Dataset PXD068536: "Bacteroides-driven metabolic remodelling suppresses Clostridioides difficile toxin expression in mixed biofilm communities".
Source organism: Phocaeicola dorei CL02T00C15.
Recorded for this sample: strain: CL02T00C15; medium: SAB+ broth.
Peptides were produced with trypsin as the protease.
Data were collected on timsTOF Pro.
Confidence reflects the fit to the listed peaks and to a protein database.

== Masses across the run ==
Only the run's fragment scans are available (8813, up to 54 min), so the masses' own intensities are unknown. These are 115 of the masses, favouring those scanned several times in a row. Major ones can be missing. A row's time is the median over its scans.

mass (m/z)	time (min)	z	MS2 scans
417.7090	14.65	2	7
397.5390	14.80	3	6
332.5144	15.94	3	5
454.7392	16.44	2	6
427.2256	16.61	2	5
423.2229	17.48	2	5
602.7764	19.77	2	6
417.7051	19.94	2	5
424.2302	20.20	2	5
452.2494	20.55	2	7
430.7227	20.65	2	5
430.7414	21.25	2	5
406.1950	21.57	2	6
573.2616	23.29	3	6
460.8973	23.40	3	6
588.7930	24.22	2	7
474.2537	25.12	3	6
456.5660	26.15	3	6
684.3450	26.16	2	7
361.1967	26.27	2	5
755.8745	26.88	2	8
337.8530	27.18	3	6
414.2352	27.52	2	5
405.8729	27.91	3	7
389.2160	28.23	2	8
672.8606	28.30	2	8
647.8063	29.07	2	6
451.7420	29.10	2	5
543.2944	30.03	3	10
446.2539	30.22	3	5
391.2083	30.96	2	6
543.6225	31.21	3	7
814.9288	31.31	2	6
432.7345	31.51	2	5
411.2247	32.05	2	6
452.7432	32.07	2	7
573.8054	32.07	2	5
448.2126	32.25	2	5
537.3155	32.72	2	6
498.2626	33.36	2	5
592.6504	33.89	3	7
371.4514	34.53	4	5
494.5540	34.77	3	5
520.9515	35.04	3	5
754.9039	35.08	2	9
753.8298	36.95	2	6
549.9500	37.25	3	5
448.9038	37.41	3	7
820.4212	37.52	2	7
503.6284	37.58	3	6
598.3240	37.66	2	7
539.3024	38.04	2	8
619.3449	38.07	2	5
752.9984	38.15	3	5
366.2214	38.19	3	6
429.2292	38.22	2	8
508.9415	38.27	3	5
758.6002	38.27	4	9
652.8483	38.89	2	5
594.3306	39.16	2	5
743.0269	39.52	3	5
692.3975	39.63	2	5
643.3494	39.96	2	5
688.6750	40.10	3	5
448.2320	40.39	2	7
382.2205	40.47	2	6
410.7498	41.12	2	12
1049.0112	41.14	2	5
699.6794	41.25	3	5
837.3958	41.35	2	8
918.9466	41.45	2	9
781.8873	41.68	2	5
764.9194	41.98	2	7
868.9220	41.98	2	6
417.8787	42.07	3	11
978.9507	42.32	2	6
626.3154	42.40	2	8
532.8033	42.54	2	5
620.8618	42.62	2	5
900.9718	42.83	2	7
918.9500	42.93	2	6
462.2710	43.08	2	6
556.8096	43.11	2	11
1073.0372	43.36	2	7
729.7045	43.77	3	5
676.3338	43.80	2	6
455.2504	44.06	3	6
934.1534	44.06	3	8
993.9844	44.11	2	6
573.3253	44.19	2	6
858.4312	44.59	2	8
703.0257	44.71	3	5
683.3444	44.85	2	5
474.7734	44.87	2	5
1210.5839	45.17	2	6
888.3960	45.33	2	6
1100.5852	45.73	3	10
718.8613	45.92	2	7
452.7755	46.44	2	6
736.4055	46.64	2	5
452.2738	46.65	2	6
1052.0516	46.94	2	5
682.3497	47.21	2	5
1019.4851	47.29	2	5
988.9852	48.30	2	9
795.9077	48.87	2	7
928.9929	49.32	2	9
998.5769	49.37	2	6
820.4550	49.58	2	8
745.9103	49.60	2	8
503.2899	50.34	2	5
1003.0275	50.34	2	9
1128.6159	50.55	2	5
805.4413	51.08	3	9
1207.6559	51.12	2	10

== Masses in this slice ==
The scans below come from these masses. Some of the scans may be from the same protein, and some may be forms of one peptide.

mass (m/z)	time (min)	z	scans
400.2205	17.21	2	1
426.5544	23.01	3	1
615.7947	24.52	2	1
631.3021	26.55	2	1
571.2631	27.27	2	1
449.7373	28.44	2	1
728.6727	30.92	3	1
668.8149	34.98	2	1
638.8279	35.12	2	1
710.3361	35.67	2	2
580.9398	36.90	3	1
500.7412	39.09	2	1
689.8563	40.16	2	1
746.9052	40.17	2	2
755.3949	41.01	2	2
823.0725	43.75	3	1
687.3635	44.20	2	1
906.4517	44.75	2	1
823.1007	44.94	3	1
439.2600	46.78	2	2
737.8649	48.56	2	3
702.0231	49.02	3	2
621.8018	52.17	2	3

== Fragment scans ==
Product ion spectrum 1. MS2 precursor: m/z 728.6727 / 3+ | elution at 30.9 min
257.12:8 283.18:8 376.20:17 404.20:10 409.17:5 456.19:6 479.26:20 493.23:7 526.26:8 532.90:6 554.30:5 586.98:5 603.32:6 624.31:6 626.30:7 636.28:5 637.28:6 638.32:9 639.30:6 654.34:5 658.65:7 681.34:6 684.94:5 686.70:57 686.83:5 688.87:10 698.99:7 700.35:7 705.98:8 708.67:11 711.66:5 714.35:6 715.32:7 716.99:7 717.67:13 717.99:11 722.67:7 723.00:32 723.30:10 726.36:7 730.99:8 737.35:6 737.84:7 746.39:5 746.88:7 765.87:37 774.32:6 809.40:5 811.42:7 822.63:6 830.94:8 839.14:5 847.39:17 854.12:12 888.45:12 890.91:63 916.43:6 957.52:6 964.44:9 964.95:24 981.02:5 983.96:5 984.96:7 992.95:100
ID: AQGFSYGTDNADPDKLNSQR
Certainty: high
Identified fragments: y18^2 992.95, y16^2 890.91, y14^2 765.87, parent-17^3 723.00, y8^2 479.26, y15^2 847.39, a4 376.20, b4 404.20, y17^2 964.44, b3 257.12, parent-18^3 722.67, y13^2 737.35, y8 957.52, y12^2 686.83, int(SYGT) 409.17, y18-18^2 983.96, b6-18 636.28

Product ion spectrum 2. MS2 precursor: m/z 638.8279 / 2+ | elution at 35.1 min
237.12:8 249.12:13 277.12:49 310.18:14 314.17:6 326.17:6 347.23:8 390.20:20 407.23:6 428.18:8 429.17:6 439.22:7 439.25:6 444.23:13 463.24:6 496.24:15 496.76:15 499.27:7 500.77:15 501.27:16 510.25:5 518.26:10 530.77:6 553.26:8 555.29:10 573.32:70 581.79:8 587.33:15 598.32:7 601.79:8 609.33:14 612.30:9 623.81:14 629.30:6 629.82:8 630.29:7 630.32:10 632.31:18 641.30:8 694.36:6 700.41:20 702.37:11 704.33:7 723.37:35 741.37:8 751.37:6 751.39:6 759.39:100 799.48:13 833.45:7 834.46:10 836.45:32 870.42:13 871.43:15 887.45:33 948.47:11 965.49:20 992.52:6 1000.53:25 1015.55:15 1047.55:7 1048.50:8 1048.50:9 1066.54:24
ID: FELQGEPEVTK
Certainty: very high
Identified fragments: y7 759.39, y5 573.32, b2 277.12, y8 887.45, y9 1000.53, b3 390.20, y9^2 M+1 501.27, y9^2 500.77, y8-17 870.42, a2 249.12, y8^2 444.23, y6 702.37, b4 518.26, parent-18^2 M+1 630.32, parent-18^2 629.82, y3 347.23, b6 704.33, int(PEV) 326.17

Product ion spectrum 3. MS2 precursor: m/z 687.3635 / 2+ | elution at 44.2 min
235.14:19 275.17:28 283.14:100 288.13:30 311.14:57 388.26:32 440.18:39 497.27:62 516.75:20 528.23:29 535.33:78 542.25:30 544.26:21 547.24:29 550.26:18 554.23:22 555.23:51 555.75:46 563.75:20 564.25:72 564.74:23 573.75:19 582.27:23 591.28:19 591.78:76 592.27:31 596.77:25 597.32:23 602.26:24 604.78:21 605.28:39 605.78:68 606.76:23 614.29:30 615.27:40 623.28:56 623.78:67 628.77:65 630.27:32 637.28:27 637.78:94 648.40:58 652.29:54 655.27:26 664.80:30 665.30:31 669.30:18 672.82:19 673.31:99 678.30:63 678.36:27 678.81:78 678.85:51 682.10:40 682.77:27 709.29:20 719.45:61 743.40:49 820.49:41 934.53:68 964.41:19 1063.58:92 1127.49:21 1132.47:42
ID: YFENTAIFIQK
Certainty: very high
Identified fragments: a2 283.14, y9 1063.58, y4 535.33, y8 934.53, y6 719.45, y5 648.40, b2 311.14, parent-17^2 678.85, y7 820.49, b3 440.18, y3 388.26, y2 275.17, parent-18^2 678.36, b5 655.27, y10-17^2 597.32, b4 554.23, b6-17 709.29

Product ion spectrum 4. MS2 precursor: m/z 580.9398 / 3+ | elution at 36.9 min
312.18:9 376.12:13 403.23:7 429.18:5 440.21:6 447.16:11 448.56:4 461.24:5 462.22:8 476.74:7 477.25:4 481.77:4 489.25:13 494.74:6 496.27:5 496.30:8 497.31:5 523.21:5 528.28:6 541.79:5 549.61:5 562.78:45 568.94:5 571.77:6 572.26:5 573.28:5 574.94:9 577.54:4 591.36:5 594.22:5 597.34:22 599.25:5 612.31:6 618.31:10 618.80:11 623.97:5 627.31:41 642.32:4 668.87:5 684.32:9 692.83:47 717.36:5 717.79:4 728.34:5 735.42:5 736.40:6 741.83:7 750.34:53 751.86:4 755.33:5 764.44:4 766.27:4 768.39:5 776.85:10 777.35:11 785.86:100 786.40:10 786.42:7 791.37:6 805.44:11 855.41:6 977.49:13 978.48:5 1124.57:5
ID: GIADMEFGDAHTLAHR
Certainty: very high
Identified fragments: y14^2 785.86, y13^2 750.34, y12^2 692.83, y10^2 562.78, y11^2 627.31, y5 597.34, int(DME) 376.12, y9^2 489.25, y9 977.49, y14-17^2 777.35, int(ADME) 447.16, y7 805.44, y11-17^2 618.80, y14-18^2 776.85, y2 312.18, parent-18^3 574.94, y12-17^2 684.32, y4 496.30, y13-17^2 741.83, y7^2 403.23, y10 1124.57, b6-18 599.25

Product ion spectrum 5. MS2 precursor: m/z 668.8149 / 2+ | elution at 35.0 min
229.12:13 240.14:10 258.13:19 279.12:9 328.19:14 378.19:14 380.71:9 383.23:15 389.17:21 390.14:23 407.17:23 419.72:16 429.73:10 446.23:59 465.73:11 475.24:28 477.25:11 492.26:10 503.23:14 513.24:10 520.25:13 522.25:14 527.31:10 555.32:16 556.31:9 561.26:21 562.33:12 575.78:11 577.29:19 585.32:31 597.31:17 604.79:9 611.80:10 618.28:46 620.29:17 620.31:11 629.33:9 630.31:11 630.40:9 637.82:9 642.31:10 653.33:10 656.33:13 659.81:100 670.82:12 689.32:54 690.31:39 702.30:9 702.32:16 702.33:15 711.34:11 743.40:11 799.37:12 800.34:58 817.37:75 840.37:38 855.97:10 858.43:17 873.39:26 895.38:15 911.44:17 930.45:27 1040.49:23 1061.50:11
ID: QFMIQAGDPDSK
Certainty: very high
Identified fragments: parent-18^2 659.81, y8 817.37, y4 446.23, y8-17 800.34, y7 689.32, y6 618.28, y9 930.45, b8-18 873.39, b3 407.17, b3-17 390.14, y5 561.26, b3-18 389.17, b2-18 258.13, b6-17 702.33, b4-17 503.23, y10-18^2 522.25, y8-18 799.37, y9^2 465.73, y10 1061.50, b5-18 630.31, y11^2 604.79

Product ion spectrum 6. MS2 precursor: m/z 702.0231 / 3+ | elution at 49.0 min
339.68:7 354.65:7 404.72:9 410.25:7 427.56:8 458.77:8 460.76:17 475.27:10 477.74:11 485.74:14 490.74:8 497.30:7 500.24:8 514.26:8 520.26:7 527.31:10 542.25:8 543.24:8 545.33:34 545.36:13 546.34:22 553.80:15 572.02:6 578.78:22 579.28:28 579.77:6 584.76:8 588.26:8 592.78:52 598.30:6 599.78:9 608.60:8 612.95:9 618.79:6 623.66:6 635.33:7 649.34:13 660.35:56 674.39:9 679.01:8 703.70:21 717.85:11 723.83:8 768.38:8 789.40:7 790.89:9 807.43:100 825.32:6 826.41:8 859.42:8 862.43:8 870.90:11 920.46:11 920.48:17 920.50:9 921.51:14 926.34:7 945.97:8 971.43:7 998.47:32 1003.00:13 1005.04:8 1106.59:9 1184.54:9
ID: VNFVHNGTEWLFDPTVTK
Certainty: high
Identified fragments: y7 807.43, y6 660.35, b10^2 592.78, y5 545.33, b9 998.47, y8^2 460.76, y9^2 553.80, y17^2 1003.00, b15-17^2 870.90, y5-18 527.31, b10 1184.54, y8 920.50, y9 1106.59, b7 768.38, y16^2 945.97, b9-18^2 490.74

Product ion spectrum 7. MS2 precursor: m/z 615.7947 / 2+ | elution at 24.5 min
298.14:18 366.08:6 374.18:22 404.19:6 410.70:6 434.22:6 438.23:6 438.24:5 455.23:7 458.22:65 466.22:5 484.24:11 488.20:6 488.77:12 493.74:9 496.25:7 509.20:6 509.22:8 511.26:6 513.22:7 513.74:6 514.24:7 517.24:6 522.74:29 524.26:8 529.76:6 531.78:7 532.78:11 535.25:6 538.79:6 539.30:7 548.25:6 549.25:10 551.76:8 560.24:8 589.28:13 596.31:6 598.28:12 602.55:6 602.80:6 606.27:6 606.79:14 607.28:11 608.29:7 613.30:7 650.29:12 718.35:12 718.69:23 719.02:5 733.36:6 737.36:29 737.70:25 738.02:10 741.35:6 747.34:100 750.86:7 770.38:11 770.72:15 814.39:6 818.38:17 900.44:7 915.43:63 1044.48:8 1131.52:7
ID: VSEPAPTDQMR
Certainty: very high
Identified fragments: y6 747.34, y8^2 458.22, y8 915.43, y9^2 522.74, y6^2 374.18, b3-18 298.14, y7 818.38, parent-18^2 606.79, y5 650.29, parent-17^2 607.28, b5 484.24, y4 549.25, y9 1044.48, y9-18^2 M+1 514.24, y10 1131.52, y9-18^2 513.74, y3 434.22, b5-18 466.22

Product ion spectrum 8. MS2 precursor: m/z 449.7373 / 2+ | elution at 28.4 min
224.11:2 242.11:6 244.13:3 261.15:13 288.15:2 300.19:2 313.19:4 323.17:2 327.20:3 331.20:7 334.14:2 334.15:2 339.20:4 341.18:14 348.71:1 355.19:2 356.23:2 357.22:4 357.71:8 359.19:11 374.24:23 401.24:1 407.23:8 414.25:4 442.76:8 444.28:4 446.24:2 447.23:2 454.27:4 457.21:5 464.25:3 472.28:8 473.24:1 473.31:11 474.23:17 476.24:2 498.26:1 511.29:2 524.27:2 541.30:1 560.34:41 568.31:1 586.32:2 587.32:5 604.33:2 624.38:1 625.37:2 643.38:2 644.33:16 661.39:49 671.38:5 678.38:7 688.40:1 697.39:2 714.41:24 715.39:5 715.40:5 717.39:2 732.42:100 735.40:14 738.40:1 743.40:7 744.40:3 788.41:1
ID: YGGTLYPK
Certainty: high
Identified fragments: b5-18 474.23, y7 735.40, y3 407.23, y6 678.38, y7-18 717.39, y5-17 604.33

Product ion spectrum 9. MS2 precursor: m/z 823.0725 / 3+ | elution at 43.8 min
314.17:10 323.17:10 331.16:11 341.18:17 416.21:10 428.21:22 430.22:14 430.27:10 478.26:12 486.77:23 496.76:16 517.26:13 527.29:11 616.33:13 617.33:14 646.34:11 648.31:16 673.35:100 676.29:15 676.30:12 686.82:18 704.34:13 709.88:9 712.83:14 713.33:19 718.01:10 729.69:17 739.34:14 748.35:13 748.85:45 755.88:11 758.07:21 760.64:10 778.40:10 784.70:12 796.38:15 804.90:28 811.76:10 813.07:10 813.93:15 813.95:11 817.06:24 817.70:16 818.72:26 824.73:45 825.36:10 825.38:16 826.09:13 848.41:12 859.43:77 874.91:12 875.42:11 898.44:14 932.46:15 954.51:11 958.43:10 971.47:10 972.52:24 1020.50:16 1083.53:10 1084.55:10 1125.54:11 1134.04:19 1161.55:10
ID: TVTNTSLGDKDYEALWGEGSPVK
Certainty: very high
Identified fragments: y7 673.35, y8 859.43, b15^2 804.90, y9 972.52, parent-18^3 817.06, y9^2 486.77, y21^2 1134.04, b13^2 M+1 713.33, int(GSPV) 341.18, b12^2 648.31, b15-17^2 796.38, y17^2 932.46, b14-18^2 739.34, b13^2 712.83, y8^2 430.22, y6 616.33, b14^2 748.35, b5 517.26, y21-17^2 1125.54, y9-18 954.51, y20^2 1083.53, b4 416.21, y4 430.27

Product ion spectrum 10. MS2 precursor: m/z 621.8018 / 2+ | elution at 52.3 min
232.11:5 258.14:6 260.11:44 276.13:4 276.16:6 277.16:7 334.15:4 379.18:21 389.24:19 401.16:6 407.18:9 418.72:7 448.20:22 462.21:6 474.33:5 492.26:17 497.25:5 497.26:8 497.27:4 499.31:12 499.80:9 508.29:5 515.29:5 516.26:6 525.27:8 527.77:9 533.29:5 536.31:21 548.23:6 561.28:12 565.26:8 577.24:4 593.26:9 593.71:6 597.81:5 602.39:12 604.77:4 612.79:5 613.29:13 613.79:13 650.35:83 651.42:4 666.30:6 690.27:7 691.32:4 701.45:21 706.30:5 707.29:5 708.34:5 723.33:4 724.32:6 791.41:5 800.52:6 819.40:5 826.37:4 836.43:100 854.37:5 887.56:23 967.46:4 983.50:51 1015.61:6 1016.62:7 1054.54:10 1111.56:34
ID: MGAFWNFIEK
Certainty: very high
Identified fragments: y6 836.43, y5 650.35, y7 983.50, b3 260.11, y9 1111.56, int(FWN) 448.20, y4 536.31, a4 379.18, y3 389.24, y7^2 492.26, parent-17^2 M+1 613.79, parent-17^2 613.29, int(WNFI) 561.28, y8 1054.54, b5 593.26, b4 407.18, y8^2 527.77, a5 565.26, b6-17 690.27, y6^2 418.72, y2-18 258.14, y2 276.16, int(GAFW) 462.21, y6-17 819.40, b6 707.29, b7 854.37, a3 232.11, parent-18^2 612.79, a7 826.37, int(FW) 334.15, b8 967.46

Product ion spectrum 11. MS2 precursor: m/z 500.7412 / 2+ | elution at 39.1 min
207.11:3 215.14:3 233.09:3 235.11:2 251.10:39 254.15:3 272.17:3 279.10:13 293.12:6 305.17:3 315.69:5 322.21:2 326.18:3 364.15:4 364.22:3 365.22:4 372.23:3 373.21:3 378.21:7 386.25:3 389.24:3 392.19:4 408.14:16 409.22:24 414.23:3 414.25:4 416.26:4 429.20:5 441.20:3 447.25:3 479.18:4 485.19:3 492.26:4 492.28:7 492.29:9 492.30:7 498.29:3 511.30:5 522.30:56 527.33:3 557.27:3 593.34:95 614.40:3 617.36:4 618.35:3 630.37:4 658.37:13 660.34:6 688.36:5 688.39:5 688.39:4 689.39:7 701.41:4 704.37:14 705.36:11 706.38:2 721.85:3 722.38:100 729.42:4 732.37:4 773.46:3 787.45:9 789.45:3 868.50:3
ID: DYEALSFR
Certainty: very high
Identified fragments: y6 722.38, y5 593.34, y4 522.30, a2 251.10, y3 409.22, b3 408.14, y6-18 704.37, b2 279.10, y6-17 705.36, int(YE) 293.12, b4 479.18, int(YEA) 364.15, y3-17 392.19

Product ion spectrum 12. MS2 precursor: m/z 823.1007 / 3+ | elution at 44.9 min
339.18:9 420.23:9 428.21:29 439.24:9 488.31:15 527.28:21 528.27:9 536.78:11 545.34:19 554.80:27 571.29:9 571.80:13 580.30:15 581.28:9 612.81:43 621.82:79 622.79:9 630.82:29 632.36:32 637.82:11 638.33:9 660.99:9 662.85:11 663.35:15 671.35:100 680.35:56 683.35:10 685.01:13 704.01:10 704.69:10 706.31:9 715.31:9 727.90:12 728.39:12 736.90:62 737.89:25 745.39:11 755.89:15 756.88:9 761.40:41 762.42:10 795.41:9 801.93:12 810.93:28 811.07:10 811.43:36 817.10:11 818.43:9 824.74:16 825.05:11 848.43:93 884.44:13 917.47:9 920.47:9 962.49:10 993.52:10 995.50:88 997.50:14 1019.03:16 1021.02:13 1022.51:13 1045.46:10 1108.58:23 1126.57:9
ID: VVLTDKEGTESTVLFSESGEVLK
Certainty: high
Identified fragments: b13-18^2 671.35, y8 848.43, y9 995.50, b12-18^2 621.82, b14^2 736.90, b13^2 680.35, y7 761.40, y6 632.36, b12^2 630.82, y10^2 554.80, y10 1108.58, y5 545.34, b11^2 580.30, y4 488.31, b11-18^2 M+1 571.80, b14-17^2 728.39, b15-17^2 801.93, b14-18^2 727.90, b10^2 536.78, parent-18^3 817.10, b11-18^2 571.29, y21-17^2 1126.57, b10-17^2 528.27

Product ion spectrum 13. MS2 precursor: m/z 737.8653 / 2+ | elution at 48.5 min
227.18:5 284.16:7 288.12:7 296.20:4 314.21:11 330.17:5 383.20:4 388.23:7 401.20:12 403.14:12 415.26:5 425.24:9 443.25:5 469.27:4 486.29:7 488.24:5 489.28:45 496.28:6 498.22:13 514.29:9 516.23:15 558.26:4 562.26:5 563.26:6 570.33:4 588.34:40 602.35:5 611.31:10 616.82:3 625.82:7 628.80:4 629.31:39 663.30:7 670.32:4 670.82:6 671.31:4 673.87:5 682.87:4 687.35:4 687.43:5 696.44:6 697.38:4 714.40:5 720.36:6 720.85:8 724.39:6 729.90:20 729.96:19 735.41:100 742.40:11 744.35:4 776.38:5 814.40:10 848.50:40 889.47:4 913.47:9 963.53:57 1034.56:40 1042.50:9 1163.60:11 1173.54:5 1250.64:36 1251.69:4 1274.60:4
ID: VTTMEVDEYLFK
Certainty: high
Identified fragments: y6 814.40, y8 1042.50, y7 913.47, b3-18 284.16, y9 1173.54, b5 562.26, y10 1274.60, y4 570.33, y10-18^2 628.80

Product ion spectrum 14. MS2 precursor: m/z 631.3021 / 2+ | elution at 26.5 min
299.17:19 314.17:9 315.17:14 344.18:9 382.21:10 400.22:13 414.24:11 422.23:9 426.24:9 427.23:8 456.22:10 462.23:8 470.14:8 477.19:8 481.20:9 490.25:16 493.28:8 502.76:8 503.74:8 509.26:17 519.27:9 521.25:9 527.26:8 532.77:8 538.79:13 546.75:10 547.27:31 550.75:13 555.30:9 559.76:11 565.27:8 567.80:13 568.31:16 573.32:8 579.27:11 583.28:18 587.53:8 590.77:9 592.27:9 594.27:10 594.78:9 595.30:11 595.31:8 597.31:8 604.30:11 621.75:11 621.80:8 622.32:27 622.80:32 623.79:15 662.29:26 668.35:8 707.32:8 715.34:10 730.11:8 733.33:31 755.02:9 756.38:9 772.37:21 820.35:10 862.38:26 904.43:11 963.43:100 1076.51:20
ID: NALTEAN[+0.9840]GDIDK
Certainty: very high
Identified fragments: y9 963.43, parent-17^2 622.80, y7 733.33, y5 547.27, y8 862.38, y6 662.29, y10 1076.51, b3 299.17, b6-17 583.28, y4 490.25, b4 400.22, b4-18 382.21, int(LTE) 344.18, y11-18^2 565.27

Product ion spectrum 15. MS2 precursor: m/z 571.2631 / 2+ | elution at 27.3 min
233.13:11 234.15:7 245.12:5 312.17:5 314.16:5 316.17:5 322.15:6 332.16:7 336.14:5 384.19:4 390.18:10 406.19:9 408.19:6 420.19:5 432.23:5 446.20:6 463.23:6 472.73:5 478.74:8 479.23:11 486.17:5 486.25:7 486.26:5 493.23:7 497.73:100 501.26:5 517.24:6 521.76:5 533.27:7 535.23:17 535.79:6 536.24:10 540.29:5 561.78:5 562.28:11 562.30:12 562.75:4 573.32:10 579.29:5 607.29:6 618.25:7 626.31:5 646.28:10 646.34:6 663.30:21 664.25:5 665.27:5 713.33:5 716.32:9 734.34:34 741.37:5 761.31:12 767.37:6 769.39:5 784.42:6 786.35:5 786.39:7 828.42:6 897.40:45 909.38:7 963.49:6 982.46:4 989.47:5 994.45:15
ID: FPYAQEGDSK
Certainty: very high
Identified fragments: y9^2 497.73, y8 897.40, y7 734.34, y6 663.30, y5 535.23, y9 994.45, b4 479.23, b3-18 390.18, y6-17 646.28, y7-18 716.32, y4 406.19, y6^2 332.16, y2 234.15, b3 408.19, b5 607.29, b2 245.12, parent-17^2 562.75

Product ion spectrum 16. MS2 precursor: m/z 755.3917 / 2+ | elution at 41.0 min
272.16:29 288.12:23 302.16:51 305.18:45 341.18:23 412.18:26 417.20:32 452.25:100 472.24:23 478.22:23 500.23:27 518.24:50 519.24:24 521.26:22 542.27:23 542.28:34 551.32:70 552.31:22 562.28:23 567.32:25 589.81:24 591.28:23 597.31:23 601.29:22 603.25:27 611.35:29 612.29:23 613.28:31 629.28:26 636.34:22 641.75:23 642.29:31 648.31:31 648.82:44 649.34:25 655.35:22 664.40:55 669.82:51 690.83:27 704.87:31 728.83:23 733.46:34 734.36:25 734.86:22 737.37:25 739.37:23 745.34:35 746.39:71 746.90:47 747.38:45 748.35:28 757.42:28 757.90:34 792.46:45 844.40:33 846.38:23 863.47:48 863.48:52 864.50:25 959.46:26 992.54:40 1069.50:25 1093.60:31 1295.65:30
ID: TISDTEAQIVFTGK
Certainty: very high
Identified fragments: y4 452.25, parent-18^2 746.39, y5 551.32, y6 664.40, y8 863.48, b5 518.24, y3 305.18, y7 792.46, y12^2 M+1 648.82, y9 992.54, b4 417.20, y13^2 704.87, y10 1093.60, y12^2 648.31, y12 1295.65, b5-18 500.23, b9 959.46, b6-18 629.28, b8 846.38

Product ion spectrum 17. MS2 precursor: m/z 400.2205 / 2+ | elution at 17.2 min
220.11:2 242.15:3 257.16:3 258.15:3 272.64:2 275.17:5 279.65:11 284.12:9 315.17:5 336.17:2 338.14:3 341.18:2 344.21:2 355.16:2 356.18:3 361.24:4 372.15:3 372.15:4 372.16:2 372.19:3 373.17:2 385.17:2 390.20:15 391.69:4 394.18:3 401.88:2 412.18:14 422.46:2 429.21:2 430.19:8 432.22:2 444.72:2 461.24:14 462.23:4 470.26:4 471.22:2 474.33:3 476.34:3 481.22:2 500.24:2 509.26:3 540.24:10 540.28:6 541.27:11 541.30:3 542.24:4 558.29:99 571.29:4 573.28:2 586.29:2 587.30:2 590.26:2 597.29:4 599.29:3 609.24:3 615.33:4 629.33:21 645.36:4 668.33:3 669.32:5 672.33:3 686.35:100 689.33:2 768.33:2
ID: IGAPADQK
Certainty: very high
Identified fragments: y7 686.35, y5 558.29, y6 629.33, y3 390.20, y4 461.24, int(PADQ) 412.18, y5-17 541.27, y5^2 279.65, y5-18 540.28, y7-17 669.32, y2 275.17, b3 242.15, y2-18 257.16, y3-18 372.19, y2-17 258.15, y7-18 668.33, y3-17 373.17, int(APAD) 355.16

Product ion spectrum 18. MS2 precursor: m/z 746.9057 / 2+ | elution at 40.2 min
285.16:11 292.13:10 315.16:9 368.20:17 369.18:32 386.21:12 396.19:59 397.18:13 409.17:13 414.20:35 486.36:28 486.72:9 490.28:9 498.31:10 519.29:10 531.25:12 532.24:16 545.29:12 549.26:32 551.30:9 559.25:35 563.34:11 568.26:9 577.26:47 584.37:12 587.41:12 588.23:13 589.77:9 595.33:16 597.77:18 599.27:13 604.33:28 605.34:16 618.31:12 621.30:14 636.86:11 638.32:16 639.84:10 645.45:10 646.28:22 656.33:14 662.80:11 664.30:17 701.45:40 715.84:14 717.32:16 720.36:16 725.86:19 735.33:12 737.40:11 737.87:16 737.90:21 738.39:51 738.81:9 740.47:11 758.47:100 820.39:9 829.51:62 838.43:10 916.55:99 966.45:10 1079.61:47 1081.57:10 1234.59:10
ID: EGVQYSAGGGTILLK
Certainty: very high
Identified fragments: y8 758.47, y10 916.55, y9 829.51, b4-18 396.19, parent-17^2 738.39, y11 1079.61, b5 577.26, y7 701.45, b4 414.20, b5-18 559.25, a5 549.26, y4 486.36, y12^2 604.33, b6-18 646.28, parent-18^2 737.90, b6 664.30, y12-18^2 595.33, b7-18 717.32, y5 587.41, b7 735.33, int(GVQ) 285.16, y8-18 740.47, int(QY) 292.13

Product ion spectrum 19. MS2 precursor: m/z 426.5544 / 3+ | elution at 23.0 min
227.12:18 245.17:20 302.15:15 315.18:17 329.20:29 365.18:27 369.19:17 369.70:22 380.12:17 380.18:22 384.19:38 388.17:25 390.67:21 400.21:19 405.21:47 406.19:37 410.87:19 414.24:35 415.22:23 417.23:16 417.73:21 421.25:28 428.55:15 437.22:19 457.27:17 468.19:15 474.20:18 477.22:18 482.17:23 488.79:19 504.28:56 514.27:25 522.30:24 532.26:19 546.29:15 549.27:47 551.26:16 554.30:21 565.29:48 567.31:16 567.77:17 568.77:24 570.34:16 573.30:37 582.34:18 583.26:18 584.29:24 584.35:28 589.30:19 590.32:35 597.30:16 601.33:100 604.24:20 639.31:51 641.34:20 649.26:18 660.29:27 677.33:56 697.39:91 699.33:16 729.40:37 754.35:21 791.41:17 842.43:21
ID: KGSFEQPVETR
Certainty: high
Identified fragments: y5 601.33, b6 677.33, y4 504.28, b5 549.27, y3 405.21, y6 729.40, b6-17 660.29, b8^2 437.22

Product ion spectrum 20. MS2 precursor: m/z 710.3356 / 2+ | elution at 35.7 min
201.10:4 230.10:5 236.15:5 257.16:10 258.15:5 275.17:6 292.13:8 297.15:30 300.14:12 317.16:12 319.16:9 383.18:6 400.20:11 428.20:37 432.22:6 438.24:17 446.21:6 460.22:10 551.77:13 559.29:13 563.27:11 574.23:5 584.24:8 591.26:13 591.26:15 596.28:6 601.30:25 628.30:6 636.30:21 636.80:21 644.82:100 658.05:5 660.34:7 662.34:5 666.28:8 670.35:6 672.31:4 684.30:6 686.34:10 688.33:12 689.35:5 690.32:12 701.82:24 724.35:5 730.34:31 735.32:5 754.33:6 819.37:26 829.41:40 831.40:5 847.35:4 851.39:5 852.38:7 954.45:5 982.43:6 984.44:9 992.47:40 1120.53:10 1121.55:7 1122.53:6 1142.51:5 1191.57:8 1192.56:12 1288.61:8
ID: MPAQYVEYYQK
Certainty: very high
Identified fragments: y10^2 644.82, y7 992.47, y6 829.41, b4 428.20, y5 730.34, int(PAQ) 297.15, b7 819.37, y4 601.30, parent-17^2 701.82, y10-17^2 M+1 636.80, y10-17^2 636.30, y3 438.24, int(PAQYV) 559.29, y8-18^2 551.77, b5 591.26, b3 300.14, int(PAQYVE) 688.33, b6 690.32, a5 563.27, a4 400.20, int(PAQY) 460.22, y8 1120.53, y2-18 257.16, y10 1288.61, y9 1191.57, int(QY) 292.13, int(EYYQ) 584.24, y2 275.17, y9^2 596.28, b8 982.43, y2-17 258.15, a6 662.34, b5-17 574.23, b6-18 672.31, a2 201.10

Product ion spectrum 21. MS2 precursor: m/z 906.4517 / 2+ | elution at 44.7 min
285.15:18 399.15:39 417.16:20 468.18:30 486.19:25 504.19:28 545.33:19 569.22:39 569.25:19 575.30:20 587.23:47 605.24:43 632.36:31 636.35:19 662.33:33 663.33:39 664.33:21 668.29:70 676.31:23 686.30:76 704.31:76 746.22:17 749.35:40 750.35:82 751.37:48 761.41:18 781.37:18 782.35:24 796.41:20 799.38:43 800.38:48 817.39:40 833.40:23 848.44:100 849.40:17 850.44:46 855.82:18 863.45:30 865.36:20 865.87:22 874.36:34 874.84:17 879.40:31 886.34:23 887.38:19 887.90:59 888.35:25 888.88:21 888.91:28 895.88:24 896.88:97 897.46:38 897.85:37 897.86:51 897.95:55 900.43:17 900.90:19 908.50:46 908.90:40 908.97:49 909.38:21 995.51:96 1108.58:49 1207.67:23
Against scan 12, this peptide measures about 655.39 Da lighter. The peaks in common include that scan's y5, y6, y7, y8, y9 and y10.
ID: EGTESTVLFSESGEVLK
Certainty: very high
Identified fragments: y8 848.44, y9 995.51, b7 704.31, b7-18 686.30, y10 1108.58, b6-18 587.23, b6 605.24, b8-18 799.38, b8 817.39, b4-18 399.15, y6 632.36, b5 504.19, b5-18 486.19, y11 1207.67, b4 417.16, y5 545.33, y7 761.41

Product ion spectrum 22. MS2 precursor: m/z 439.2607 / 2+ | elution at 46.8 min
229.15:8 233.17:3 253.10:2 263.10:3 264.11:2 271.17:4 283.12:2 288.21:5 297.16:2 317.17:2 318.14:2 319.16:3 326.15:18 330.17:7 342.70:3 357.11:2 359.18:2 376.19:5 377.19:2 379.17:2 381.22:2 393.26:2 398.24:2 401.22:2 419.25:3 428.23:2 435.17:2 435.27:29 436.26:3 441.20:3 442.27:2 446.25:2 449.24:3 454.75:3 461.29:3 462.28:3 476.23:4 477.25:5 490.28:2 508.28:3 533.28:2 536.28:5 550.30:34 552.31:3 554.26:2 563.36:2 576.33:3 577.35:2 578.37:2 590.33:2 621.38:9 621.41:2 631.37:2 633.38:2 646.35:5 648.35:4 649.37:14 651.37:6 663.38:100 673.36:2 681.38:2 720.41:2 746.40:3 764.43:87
ID: LTDLFLR
Certainty: high
Identified fragments: y5 663.38, y6 764.43, y3 435.27, b3 330.17, int(DLF) 376.19, y5-17 646.35, y2 288.21, y2-17 271.17, b5 590.33

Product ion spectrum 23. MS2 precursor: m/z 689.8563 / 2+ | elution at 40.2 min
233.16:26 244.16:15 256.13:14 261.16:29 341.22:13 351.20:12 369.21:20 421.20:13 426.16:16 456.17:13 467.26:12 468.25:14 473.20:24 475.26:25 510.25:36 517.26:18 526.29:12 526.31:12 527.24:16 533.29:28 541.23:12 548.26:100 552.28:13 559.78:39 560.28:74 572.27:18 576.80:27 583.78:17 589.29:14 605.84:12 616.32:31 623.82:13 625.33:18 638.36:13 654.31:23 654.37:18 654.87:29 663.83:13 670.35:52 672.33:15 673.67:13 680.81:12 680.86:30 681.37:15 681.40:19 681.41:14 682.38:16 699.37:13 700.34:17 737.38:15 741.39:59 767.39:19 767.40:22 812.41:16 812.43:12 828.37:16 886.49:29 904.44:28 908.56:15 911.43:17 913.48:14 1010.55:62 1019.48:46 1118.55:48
ID: FLVDYAHLDASK
Certainty: very high
Identified fragments: y7 741.39, y6 670.35, y10 1118.55, y9 1019.48, y10^2 559.78, y9^2 510.25, y11^2 616.32, parent-18^2 680.86, b2 261.16, y5 533.29, y8 904.44, a2 233.16, b4 475.26

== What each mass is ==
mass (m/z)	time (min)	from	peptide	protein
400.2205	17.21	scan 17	IGAPADQK	rpmD
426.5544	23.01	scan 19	KGSFEQPVETR	Peptidylprolyl isomerase (A0A076IK43)
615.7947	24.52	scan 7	VSEPAPTDQMR	SusD/RagB family nutrient-binding outer membrane lipoprotein (A0A4R4HEP0)
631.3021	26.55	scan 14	NALTEAN[+0.9840]GDIDK	tsf
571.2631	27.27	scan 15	FPYAQEGDSK	Choice-of-anchor J domain-containing protein (A0AA95HSK8)
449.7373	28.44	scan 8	YGGTLYPK	SusD/RagB family nutrient-binding outer membrane lipoprotein (A0A4R4HEP0)
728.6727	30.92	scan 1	AQGFSYGTDNADPDKLNSQR	SusD/RagB family nutrient-binding outer membrane lipoprotein (A0A4R4HEP0)
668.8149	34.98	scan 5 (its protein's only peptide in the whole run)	QFMIQAGDPDSK	Peptidyl-prolyl cis-trans isomerase (A0A858XRP6) (rests on one peptide)
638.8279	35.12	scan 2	FELQGEPEVTK	Choice-of-anchor J domain-containing protein (A0AA95HSK8)
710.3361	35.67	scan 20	MPAQYVEYYQK	Peptidylprolyl isomerase (A0A076IK43)
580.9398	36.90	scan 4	GIADMEFGDAHTLAHR	Uncharacterized protein (A0AA95KTW9)
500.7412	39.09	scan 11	DYEALSFR	SusD/RagB family nutrient-binding outer membrane lipoprotein (A0A4R4HEP0)
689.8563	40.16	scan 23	FLVDYAHLDASK	Peptidylprolyl isomerase (A0A076IK43)
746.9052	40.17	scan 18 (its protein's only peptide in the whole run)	EGVQYSAGGGTILLK	Glpgli family protein (A0A858XRV5) (rests on one peptide)
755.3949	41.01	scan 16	TISDTEAQIVFTGK	Thiol:disulfide interchange protein (A0A5C6KT68)
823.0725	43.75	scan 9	TVTNTSLGDKDYEALWGEGSPVK	Choice-of-anchor J domain-containing protein (A0AA95HSK8)
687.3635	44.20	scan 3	YFENTAIFIQK	Thiol:disulfide interchange protein (A0A5C6KT68)
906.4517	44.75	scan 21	EGTESTVLFSESGEVLK	Beta-lactamase-inhibitor-like PepSY-like domain-containing protein (A0A076IZB5)
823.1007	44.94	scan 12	VVLTDKEGTESTVLFSESGEVLK	Beta-lactamase-inhibitor-like PepSY-like domain-containing protein (A0A076IZB5)
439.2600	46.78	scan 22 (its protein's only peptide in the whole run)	LTDLFLR	TonB family protein (A0A5M5ZNP7) (rests on one peptide)
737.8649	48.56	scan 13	VTTMEVDEYLFK	Choice-of-anchor J domain-containing protein (A0AA95HSK8)
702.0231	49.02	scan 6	VNFVHNGTEWLFDPTVTK	Choice-of-anchor J domain-containing protein (A0AA95HSK8)
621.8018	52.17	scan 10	MGAFWNFIEK	Peptidylprolyl isomerase (A0A076IK43)

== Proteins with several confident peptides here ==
- Scans 1, 7, 8 and 11: 4 peptides of SusD/RagB family nutrient-binding outer membrane lipoprotein (E1J06_18920, A0A4R4HEP0). These scans cover residues 155-162, 377-384, 564-574 and 583-602 of its 619 residues.
- Scans 2, 6, 9, 13 and 15: 5 peptides of Choice-of-anchor J domain-containing protein (QNN11_11175, A0AA95HSK8). These scans cover residues 126-148, 430-439, 449-460, 476-493 and 620-630 of its 630 residues.
- Scans 3 and 16: 2 peptides of Thiol:disulfide interchange protein (FSA04_21860, A0A5C6KT68). These scans cover residues 35-48 and 104-114 of its 677 residues.
- Scans 10, 19, 20 and 23: 4 peptides of Peptidylprolyl isomerase (CE91St7_28720, A0A076IK43). These scans cover residues 147-179 and 248-258 of its 710 residues.
- Scans 12 and 21: 2 peptides of Beta-lactamase-inhibitor-like PepSY-like domain-containing protein (CE91St7_05080, A0A076IZB5). These scans cover residues 79-101 of its 101 residues.